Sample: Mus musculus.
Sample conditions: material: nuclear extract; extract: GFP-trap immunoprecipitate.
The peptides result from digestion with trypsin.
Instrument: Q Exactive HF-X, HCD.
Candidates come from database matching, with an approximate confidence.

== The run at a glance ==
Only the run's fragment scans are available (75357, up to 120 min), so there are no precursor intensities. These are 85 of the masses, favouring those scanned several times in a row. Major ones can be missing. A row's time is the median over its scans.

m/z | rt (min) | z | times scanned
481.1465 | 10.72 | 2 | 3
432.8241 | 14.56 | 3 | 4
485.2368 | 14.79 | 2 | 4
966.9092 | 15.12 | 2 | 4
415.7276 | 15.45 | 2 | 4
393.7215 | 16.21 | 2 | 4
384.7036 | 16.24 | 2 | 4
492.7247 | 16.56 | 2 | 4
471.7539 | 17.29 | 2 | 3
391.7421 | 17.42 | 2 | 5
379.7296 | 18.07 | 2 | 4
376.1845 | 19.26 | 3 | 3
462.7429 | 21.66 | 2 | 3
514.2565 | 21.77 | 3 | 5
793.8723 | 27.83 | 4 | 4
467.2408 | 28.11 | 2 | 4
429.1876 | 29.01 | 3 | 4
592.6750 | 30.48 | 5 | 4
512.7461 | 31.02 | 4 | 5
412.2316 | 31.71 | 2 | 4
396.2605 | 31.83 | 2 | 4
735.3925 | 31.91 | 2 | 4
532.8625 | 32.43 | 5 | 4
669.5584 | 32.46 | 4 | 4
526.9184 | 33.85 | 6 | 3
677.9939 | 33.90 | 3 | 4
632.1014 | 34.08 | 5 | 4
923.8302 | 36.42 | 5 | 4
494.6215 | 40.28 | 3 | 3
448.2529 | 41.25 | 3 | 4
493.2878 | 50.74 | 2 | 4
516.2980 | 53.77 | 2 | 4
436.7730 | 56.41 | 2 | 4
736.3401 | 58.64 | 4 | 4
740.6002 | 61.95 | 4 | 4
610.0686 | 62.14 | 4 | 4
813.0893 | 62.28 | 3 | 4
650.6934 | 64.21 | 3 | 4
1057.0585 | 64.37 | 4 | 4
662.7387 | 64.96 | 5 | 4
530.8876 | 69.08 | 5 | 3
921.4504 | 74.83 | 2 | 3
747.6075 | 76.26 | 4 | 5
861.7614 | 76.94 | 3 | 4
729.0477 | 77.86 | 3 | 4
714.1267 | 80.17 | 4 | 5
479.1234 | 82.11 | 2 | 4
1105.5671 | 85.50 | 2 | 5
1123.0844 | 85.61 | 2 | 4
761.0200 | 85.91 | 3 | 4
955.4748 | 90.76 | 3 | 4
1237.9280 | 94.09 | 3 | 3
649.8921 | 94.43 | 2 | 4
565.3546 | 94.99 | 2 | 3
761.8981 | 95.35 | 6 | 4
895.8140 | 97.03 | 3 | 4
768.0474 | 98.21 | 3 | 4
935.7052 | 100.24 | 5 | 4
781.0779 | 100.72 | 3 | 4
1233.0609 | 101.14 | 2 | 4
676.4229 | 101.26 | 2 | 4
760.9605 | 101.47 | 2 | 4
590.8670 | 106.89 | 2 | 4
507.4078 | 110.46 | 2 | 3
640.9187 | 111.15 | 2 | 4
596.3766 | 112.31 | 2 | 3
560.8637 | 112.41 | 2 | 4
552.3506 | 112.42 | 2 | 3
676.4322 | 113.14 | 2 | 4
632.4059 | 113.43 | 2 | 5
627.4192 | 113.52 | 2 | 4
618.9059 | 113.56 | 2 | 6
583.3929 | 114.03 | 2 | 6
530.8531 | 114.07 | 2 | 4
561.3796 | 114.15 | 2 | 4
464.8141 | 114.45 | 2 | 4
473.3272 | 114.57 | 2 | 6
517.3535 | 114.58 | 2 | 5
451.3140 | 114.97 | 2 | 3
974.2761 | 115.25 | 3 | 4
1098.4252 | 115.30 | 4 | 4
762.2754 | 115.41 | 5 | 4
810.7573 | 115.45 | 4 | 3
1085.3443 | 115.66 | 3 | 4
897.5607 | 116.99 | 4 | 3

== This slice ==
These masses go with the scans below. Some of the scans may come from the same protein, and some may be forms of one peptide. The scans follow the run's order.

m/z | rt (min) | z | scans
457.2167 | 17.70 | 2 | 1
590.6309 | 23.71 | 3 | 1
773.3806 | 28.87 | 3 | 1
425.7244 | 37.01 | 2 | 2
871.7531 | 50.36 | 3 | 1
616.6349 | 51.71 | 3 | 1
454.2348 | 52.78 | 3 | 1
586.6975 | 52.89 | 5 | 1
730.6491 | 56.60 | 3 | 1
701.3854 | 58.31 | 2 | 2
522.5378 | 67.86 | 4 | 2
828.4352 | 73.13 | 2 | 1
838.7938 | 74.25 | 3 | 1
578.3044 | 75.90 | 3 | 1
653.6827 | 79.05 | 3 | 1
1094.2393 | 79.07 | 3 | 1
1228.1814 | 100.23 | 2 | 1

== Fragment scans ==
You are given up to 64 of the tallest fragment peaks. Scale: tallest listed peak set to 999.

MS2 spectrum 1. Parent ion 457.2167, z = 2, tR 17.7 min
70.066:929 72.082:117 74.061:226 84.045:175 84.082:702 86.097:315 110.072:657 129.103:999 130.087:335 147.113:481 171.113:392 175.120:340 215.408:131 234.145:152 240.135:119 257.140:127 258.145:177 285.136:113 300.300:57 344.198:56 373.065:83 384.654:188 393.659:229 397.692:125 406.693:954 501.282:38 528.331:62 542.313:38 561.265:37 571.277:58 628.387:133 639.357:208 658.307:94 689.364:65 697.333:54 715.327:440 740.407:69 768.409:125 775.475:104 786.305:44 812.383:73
Interpretation: TPGSSSYSK 0.99
Source protein: NHS-like protein 1 (Nhsl1, Q8CAF4)
Interpreted peaks:
129.103 y1-H2O
406.693 y8++
70.066 imm. P
84.082 imm. K-NH3
147.113 y1
715.327 y7
171.113 a2
130.087 y1-NH3
74.061 a1
234.145 y2
397.692 y8-H2O++
658.307 y6
812.383 y8
571.277 y5

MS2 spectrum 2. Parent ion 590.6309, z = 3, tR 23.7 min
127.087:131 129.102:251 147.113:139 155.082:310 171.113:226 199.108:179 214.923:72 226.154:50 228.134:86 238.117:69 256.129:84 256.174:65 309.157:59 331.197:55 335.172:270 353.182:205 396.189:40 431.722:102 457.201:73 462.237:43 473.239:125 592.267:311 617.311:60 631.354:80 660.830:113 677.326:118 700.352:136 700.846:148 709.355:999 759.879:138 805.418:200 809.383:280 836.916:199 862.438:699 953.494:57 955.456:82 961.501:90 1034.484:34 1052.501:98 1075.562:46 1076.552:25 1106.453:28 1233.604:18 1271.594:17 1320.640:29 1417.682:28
Interpretation: PGPTPSGTNVGSSGRSPSK 0.99
Source protein: Protein transport protein Sec61 subunit beta (Sec61b, Q9CQS8)
Interpreted peaks:
709.355 y15++
862.438 y9
155.082 b2
809.383 b9
335.172 b4-H2O
129.102 y1-H2O
171.113 int PT-CO
353.182 b4
805.418 y8
836.916 y18++
199.108 int PT
700.846 y15-NH3++
147.113 y1
759.879 y16++
700.352 y15-H2O++
127.087 a2
677.326 b8-H2O
660.830 y14++
431.722 y9++
1052.501 b12
961.501 y10
256.129 int GPT
631.354 y6
457.201 int PSGTN
238.117 int GPT-H2O
617.311 y13++
331.197 y3
1075.562 y11
1034.484 b12-H2O
1320.640 y14
1233.604 y13

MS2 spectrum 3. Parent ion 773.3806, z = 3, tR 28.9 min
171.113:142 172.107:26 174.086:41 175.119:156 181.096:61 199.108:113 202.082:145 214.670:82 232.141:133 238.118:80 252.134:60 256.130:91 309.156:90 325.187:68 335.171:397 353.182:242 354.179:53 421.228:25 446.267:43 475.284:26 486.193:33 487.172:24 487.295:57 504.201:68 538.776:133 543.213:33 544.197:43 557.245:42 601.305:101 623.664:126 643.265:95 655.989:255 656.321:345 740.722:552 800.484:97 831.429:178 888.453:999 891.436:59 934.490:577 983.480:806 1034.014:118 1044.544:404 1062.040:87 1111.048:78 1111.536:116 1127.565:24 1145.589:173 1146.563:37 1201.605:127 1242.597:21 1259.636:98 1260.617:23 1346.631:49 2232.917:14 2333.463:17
Compared with scan 2, the neutral mass is about 548.25 Da heavier. Recurring here: that scan's b4. Moved by the same mass, divided by the ion's charge: that scan's y13++ to 891.436 (y18++ here), y15++ to 983.480 (y20++ here), y16++ to 1034.014 (y21++ here), y18++ to 1111.048 (y23++ here).
Interpretation: PGPTPSGTNVGSSGRS(+79.97)PSKAVAAR 0.50; or PGPTPSGTNVGSSGRSPS(+79.97)KAVAAR 0.15; or PGPTPSGTNVGSS(+79.97)GRSPSKAVAAR 0.10; or PGPTPSGTNVGS(+79.97)SGRSPSKAVAAR 0.05
Source protein: Protein transport protein Sec61 subunit beta (Sec61b, Q9CQS8), if the peptide is right
Interpreted peaks for the leading candidate:
983.480 y20++
934.490 y20-H3PO4++
740.722 precursor-H3PO4+++
335.171 b4-H2O
353.182 b4
175.119 y1
1034.014 y21++
256.130 int GPT
238.118 int GPT-H2O
1111.048 y23++
325.187 a4
252.134 b3
891.436 y18++
487.295 y5

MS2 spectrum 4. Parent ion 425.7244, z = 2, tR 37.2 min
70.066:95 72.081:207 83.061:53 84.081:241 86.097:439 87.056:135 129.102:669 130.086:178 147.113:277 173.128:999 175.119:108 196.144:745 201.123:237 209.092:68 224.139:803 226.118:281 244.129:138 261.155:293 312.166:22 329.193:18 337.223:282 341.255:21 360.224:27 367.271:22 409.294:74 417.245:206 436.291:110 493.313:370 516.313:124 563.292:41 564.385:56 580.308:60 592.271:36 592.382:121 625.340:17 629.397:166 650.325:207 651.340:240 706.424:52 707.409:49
Interpretation: SLSFSGPR 0.55
Source protein: NHS-like protein 1 (Nhsl1, Q8CAF4), if the peptide is right
Interpreted peaks:
173.128 a2
86.097 imm. L/I
201.123 b2
650.325 y6
175.119 y1
70.066 imm. P
563.292 y5
312.166 y3-NH3
329.193 y3

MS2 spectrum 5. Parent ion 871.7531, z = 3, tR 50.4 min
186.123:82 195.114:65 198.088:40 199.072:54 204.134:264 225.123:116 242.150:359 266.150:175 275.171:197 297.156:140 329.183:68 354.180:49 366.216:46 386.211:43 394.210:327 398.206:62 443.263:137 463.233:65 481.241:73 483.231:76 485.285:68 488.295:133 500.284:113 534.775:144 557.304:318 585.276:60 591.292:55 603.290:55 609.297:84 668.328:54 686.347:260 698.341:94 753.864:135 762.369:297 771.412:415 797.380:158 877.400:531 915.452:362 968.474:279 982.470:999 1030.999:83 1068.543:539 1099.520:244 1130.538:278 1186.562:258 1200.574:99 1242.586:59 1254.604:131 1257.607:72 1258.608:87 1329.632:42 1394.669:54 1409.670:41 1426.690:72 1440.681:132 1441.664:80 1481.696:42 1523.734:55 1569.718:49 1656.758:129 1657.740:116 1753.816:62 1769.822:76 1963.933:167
Interpretation: IQSSPMTVISEGEGEPAEPADNKAR 0.90
Source protein: NHS-like protein 1 (Nhsl1, Q8CAF4)
Interpreted peaks:
1068.543 y10
771.412 y7
242.150 b2
1186.562 y23++
1099.520 y21++
534.775 y10++
488.295 y4
1440.681 y14
1254.604 y12
1656.758 y16
225.123 b2-NH3
1769.822 y17
329.183 b3
398.206 b4-H2O
1569.718 y15
386.211 y7++
Likely co-fragmented peptide: AGPAWMVTRTEGHEETPLPPAQSQTQEGGPAAGK (4+, m/z 872.43): y2 204.134, y3 275.171, b4 297.156, y5 443.263, y6 500.284, y7 557.304, y8 686.347, y10 915.452, y12 1130.538, b12 1257.607, y13 1258.608, b13 1394.669, y15 1426.690, b18 1963.933

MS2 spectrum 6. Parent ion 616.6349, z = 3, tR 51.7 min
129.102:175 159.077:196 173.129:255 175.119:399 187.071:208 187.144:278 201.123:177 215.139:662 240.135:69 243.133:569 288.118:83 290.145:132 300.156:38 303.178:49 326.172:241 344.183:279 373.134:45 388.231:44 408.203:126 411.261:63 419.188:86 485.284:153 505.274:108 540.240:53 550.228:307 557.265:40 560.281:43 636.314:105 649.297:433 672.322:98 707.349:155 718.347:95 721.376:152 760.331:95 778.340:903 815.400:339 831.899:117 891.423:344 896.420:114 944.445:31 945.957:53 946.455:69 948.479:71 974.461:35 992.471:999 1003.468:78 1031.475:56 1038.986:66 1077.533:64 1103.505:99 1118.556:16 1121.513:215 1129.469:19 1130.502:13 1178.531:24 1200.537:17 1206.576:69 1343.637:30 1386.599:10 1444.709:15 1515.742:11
Interpretation: NSGAGAVLFSEPSAQEQR 0.90
Source protein: NHS-like protein 1 (Nhsl1, Q8CAF4)
Interpreted peaks:
175.119 y1
815.400 y7
408.203 y7++
718.347 y6
1031.475 y9
540.240 b7-NH3
303.178 y2
560.281 y4
557.265 b7
944.445 y8
1444.709 y13-NH3
Likely co-fragmented peptide: VTGEADVEFATHEEAVAAMSKDR (4+, m/z 616.54): b2 201.123, y2 290.145, y4 505.274, y5 636.314, b7 672.322, y6 707.349, y10 1077.533, y11 1206.576, y12 1343.637

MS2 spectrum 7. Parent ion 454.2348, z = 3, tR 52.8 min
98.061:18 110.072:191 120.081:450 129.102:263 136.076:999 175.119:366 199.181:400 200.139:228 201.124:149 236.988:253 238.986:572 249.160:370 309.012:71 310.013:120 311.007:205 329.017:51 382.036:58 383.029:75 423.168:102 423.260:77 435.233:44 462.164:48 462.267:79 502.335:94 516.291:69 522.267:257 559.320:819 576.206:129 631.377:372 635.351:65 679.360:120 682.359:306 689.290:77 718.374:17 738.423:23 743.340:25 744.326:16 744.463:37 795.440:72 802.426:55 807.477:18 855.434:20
Interpretation: MSDQNIIPSVTR 0.99
Source protein: GRB10-interacting GYF protein 2 (Gigyf2, Q6Y7W8)
Interpreted peaks:
559.320 y5
175.119 y1
576.206 b5
462.267 y4
689.290 b6
462.164 b4

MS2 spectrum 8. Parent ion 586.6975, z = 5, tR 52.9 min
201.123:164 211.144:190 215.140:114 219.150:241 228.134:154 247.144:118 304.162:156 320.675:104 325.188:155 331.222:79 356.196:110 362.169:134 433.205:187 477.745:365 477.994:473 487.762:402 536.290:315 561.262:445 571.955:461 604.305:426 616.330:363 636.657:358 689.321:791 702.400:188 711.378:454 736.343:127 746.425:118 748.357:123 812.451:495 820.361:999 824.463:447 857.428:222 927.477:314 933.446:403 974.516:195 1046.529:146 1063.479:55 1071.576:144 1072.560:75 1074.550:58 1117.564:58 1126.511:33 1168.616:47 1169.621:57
Interpretation: LTMSAGGFAAPGHSAGGPPPPPPPLGPHSNR 0.60
Source protein: Probable E3 ubiquitin-protein ligase IRF2BPL (Irf2bpl, Q8K3X4), if the peptide is right
Interpreted peaks:
561.262 b6
487.762 y9++
536.290 y10++
857.428 y18-H2O++
974.516 y9
433.205 b4
1071.576 y10
215.140 b2
1074.550 y23-NH3++
1169.621 y11 M+1
1168.616 y11
Likely co-fragmented peptide: LAQQQAALLMQQEER (3+, m/z 586.31): y2 304.162, y5 689.321, b7 711.378, y6 820.361, b8 824.463, y7 933.446, y8 1046.529, y9 1117.564

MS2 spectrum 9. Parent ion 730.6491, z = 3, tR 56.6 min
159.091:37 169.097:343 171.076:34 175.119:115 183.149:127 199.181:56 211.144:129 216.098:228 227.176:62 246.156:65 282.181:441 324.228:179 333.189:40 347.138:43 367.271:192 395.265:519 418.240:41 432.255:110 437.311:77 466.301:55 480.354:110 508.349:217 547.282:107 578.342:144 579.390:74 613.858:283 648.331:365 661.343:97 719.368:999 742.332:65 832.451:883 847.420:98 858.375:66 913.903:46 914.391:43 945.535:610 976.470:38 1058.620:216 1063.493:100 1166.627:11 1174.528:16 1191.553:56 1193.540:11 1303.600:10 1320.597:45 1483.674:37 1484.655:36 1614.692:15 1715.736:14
Interpretation: TNMQTMYEQSEWGWKDR 0.99
Source protein: N-alpha-acetyltransferase 40 (Naa40, Q8VE10)
Interpreted peaks:
216.098 b2
175.119 y1
1063.493 y8
847.420 y6
661.343 y5
858.375 y13++
742.332 y11++
1191.553 y9
1320.597 y10
347.138 b3
418.240 y3
976.470 y7
159.091 imm. W
1174.528 y9-NH3
1614.692 y12
1715.736 y13

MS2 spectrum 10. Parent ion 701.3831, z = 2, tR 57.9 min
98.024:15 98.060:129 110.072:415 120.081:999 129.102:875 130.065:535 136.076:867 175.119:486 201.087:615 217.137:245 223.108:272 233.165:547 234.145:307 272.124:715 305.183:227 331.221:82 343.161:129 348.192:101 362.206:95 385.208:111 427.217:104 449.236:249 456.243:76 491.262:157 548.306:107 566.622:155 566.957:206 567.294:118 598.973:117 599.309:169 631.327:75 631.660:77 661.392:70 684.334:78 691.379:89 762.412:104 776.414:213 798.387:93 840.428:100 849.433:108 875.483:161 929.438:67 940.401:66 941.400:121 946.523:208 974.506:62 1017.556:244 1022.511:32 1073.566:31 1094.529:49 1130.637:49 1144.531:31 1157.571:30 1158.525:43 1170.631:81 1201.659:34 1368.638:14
Interpretation: AEALAAVDIVSQSK 0.99
Source protein: POU domain, class 4, transcription factor 2 (Pou4f2, Q63934)
Interpreted peaks:
129.102 y1-H2O
272.124 b3
201.087 b2
234.145 y2
449.236 y4
1017.556 y10
776.414 y7
946.523 y9
875.483 y8
385.208 b4
548.306 y5
362.206 y3
456.243 b5
661.392 y6
1130.637 y11

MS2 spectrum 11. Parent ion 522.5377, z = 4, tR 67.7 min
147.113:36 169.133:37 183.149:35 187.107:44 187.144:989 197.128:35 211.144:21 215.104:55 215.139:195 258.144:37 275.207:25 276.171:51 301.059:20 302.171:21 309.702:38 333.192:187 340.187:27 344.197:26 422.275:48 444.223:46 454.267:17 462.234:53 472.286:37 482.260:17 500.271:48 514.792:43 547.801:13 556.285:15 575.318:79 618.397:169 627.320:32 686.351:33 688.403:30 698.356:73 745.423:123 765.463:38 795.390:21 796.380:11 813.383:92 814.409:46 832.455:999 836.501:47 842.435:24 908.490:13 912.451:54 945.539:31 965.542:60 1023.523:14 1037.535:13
Interpretation: VDAANRLGDPLEAFPVFKK 0.99
Source protein: N-alpha-acetyltransferase 40 (Naa40, Q8VE10)
Interpreted peaks:
618.397 y5
965.542 y8
215.104 b2
912.451 b9
422.275 y3
836.501 y7
187.107 a2
765.463 y6
309.702 y5++
258.144 a3
147.113 y1
627.320 b6
275.207 y2

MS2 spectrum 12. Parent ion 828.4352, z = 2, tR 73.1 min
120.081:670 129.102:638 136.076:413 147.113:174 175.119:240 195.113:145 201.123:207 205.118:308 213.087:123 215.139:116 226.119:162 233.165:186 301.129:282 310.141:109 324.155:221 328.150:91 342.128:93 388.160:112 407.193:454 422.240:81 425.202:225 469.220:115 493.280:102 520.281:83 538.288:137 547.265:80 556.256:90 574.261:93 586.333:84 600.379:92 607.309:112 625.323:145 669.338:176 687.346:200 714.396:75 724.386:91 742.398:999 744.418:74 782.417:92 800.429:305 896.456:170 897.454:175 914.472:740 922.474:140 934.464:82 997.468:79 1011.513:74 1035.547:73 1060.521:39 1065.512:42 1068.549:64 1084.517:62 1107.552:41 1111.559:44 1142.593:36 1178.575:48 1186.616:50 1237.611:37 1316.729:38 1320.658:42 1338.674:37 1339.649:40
Interpretation: YHSVSLLNPPETLSV 0.99
Source protein: Cyclin-A2 (Ccna2, P51943)
Interpreted peaks:
742.398 y7
914.472 b8
136.076 imm. Y
205.118 y2
800.429 b7
301.129 b2
425.202 int PPET
324.155 int PPE
201.123 int SL
687.346 b6
669.338 b6-H2O
897.454 b8-NH3
896.456 b8-H2O
195.113 int PP
625.323 int PPETLS
538.288 int PPETL
215.139 int TL
469.220 b4-H2O
388.160 b3
310.141 int PET-H2O
574.261 b5
782.417 b7-H2O
328.150 int PET
724.386 y7-H2O
556.256 b5-H2O
422.240 int LNPP
1320.658 b12-H2O
1237.611 b11
1338.674 b12

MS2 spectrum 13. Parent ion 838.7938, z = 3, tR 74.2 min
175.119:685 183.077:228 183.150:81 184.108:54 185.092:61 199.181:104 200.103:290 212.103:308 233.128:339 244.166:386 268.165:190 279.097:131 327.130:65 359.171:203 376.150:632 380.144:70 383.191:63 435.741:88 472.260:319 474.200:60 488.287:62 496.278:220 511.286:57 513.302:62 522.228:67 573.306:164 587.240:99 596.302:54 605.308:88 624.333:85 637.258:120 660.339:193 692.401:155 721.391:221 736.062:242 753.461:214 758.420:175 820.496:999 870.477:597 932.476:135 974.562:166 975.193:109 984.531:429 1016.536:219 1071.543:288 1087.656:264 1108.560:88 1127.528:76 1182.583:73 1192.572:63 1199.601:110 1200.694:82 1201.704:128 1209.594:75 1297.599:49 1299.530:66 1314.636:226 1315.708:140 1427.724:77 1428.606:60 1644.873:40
Interpretation: KPPSTPLVPGLLDQSNPLSTPMPK 0.99
Source protein: General transcription factor 3C polypeptide 2 (Gtf3c2, Q8BL74)
Interpreted peaks:
820.496 b8
870.477 y8
984.531 y9
244.166 y2
472.260 y4
212.103 int NP
1071.543 y10
1087.656 b11
1314.636 y12
496.278 int PSTPL
660.339 y6
268.165 int PGL
974.562 b10
573.306 y5
1199.601 y11
435.741 y8++
624.333 int PGLLDQ
1427.724 y13
1182.583 y11-NH3
383.191 int PPST
185.092 int PS
511.286 b5
184.108 int NP-CO
1297.599 y12-NH3
1644.873 b16

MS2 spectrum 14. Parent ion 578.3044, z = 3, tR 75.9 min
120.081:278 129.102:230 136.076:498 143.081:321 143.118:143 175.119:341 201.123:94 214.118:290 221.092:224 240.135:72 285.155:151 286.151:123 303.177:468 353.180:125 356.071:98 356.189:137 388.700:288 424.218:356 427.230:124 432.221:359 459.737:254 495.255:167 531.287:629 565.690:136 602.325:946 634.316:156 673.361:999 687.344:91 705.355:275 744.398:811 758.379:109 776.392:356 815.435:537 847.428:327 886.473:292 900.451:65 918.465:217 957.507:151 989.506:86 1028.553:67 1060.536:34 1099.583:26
Interpretation: YGLSAAAAAAAAAAAVEQR 0.99
Source protein: Probable E3 ubiquitin-protein ligase IRF2BPL (Irf2bpl, Q8K3X4)
Interpreted peaks:
673.361 y6
602.325 y5
744.398 y7
531.287 y4
815.435 y8
136.076 imm. Y
303.177 y2
432.221 y3
776.392 b9
175.119 y1
847.428 b10
143.081 int AA
886.473 y9
214.118 int AAA
705.355 b8
221.092 b2
918.465 b11
634.316 b7
285.155 int AAAA
957.507 y10
286.151 y2-NH3
758.379 b9-H2O
201.123 int LS
687.344 b8-H2O
989.506 b12
1028.553 y11
900.451 b11-H2O
1060.536 b13
1099.583 y12

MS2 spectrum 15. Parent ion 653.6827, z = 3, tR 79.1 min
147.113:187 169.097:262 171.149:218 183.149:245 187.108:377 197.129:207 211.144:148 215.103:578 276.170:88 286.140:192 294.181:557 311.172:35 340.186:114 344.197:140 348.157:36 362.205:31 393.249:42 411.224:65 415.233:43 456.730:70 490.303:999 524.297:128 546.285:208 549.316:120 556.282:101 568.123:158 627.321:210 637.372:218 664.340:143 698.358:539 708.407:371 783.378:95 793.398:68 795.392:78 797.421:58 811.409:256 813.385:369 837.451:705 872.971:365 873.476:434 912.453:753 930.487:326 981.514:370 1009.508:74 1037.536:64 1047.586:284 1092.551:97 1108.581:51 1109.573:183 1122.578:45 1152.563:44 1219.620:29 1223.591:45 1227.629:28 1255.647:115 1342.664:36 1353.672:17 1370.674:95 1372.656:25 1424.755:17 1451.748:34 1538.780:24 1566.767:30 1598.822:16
Relative to scan 11, this peptide measures about 128.10 Da lighter. The peaks in common include scan 11's b2, b6, b9 and y1. Shifted by that mass: scan 11's y3 to 294.181 (y2 here), y5 to 490.303 (y4 here), y6 to 637.372 (y5 here), y7 to 708.407 (y6 here), y8 to 837.451 (y7 here).
Interpretation: VDAANRLGDPLEAFPVFK 0.99
Source protein: N-alpha-acetyltransferase 40 (Naa40, Q8VE10)
Interpreted peaks:
490.303 y4
912.453 b9
837.451 y7
215.103 b2
294.181 y2
873.476 y16++ M+1
187.108 a2
708.407 y6
981.514 a10
872.971 y16++
930.487 y17++
1047.586 y9
183.149 int PL-CO
637.372 y5
627.321 b6
197.129 y3++
286.140 b3
147.113 y1
211.144 int PL
344.197 int FPV
524.297 y9++
340.186 int PLE
276.170 y2-H2O
1009.508 b10
456.730 b9++
411.224 int PLEA
797.421 b8
415.233 int AFPV
393.249 y3
348.157 int EAF

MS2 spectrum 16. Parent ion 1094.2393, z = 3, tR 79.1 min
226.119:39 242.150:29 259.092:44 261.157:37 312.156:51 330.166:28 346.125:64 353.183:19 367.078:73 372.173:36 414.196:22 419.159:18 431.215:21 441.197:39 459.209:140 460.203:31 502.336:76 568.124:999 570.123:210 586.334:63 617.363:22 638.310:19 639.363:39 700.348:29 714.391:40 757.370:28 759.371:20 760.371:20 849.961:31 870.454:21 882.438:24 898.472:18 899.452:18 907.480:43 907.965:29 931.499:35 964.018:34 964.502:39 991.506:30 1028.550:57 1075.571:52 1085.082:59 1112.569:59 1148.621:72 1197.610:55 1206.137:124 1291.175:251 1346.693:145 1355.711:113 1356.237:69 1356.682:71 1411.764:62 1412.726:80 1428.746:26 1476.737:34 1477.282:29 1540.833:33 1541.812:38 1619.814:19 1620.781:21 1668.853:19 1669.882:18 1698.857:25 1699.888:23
Interpretation: LSEELQGLDQLQLDNDVLRQQVEDLKNK 0.90
Source protein: Upstream stimulatory factor 1 (Usf1, Q61069)
Interpreted peaks:
1291.175 y22++
1346.693 y23-NH3++
459.209 b4
1206.137 y20++
502.336 y4
1148.621 y19++
346.125 int SEE
1411.764 y24++
1197.610 y20-NH3++
1075.571 y18-H2O++
312.156 b3-H2O
907.480 y15++
441.197 b4-H2O
261.157 y2
964.018 y16++
849.961 y14++
700.348 b6
330.166 b3
757.370 b7
414.196 int QGLD
617.363 y5
431.215 a4
870.454 b8
898.472 y15-H2O++

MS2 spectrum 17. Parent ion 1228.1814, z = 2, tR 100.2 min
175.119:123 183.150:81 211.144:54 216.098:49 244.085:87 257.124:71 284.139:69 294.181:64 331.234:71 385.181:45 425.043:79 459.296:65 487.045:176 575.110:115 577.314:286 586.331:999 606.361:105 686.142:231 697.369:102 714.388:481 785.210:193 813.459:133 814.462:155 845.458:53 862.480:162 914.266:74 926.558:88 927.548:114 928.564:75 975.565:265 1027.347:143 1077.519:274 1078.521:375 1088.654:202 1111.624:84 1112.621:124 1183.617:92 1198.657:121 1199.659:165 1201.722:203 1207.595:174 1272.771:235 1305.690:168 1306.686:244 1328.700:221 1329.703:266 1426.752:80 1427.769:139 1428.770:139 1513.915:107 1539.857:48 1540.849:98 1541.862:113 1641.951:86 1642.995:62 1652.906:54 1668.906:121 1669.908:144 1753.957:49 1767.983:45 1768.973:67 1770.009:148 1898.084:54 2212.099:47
Interpretation: AALSSQQQQQLALLLQQFQALK 0.99
Source protein: GRB10-interacting GYF protein 2 (Gigyf2, Q6Y7W8)
Interpreted peaks:
975.565 y8
1272.771 y11
1201.722 y10
1088.654 y9
862.480 y7
1770.009 y15
1513.915 y13
606.361 y5
1183.617 b11
1641.951 y14
331.234 y3
459.296 y4
1898.084 y16
845.458 y7-NH3

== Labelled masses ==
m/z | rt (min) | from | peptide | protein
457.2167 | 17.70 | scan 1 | TPGSSSYSK | Nhsl1
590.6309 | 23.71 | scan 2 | PGPTPSGTNVGSSGRSPSK | Sec61b
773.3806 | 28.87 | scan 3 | PGPTPSGTNVGSSGRS(+79.97)PSKAVAAR (uncertain) | Sec61b, if the peptide is right
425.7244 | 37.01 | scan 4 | SLSFSGPR (uncertain) | Nhsl1, if the peptide is right
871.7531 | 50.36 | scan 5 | IQSSPMTVISEGEGEPAEPADNKAR | Nhsl1
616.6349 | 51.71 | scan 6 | NSGAGAVLFSEPSAQEQR | Nhsl1
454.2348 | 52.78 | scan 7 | MSDQNIIPSVTR | Gigyf2
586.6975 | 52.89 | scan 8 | LTMSAGGFAAPGHSAGGPPPPPPPLGPHSNR (uncertain) | Irf2bpl, if the peptide is right
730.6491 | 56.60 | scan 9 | TNMQTMYEQSEWGWKDR | Naa40
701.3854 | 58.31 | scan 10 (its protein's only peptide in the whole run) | AEALAAVDIVSQSK | Pou4f2 (rests on one peptide)
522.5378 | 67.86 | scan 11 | VDAANRLGDPLEAFPVFKK | Naa40
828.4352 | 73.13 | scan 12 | YHSVSLLNPPETLSV | Ccna2
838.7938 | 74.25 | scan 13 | KPPSTPLVPGLLDQSNPLSTPMPK | Gtf3c2
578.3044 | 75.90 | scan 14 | YGLSAAAAAAAAAAAVEQR | Irf2bpl
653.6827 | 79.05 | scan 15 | VDAANRLGDPLEAFPVFK | Naa40
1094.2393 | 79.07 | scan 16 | LSEELQGLDQLQLDNDVLRQQVEDLKNK | Usf1
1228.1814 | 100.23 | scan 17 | AALSSQQQQQLALLLQQFQALK | Gigyf2

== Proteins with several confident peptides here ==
- Scans 1, 5 and 6: 3 peptides of NHS-like protein 1 (Nhsl1, Q8CAF4). These scans cover residues 439-447, 1078-1095 and 1508-1532 of its 1587 residues. Scan 4 may belong here too.
- Scans 7 and 17: 2 peptides of GRB10-interacting GYF protein 2 (Gigyf2, Q6Y7W8). These scans cover residues 647-668 and 671-682 of its 1291 residues.
- Scans 9, 11 and 15: 3 peptides of N-alpha-acetyltransferase 40 (Naa40, Q8VE10). These scans cover residues 29-47 and 79-95 of its 237 residues.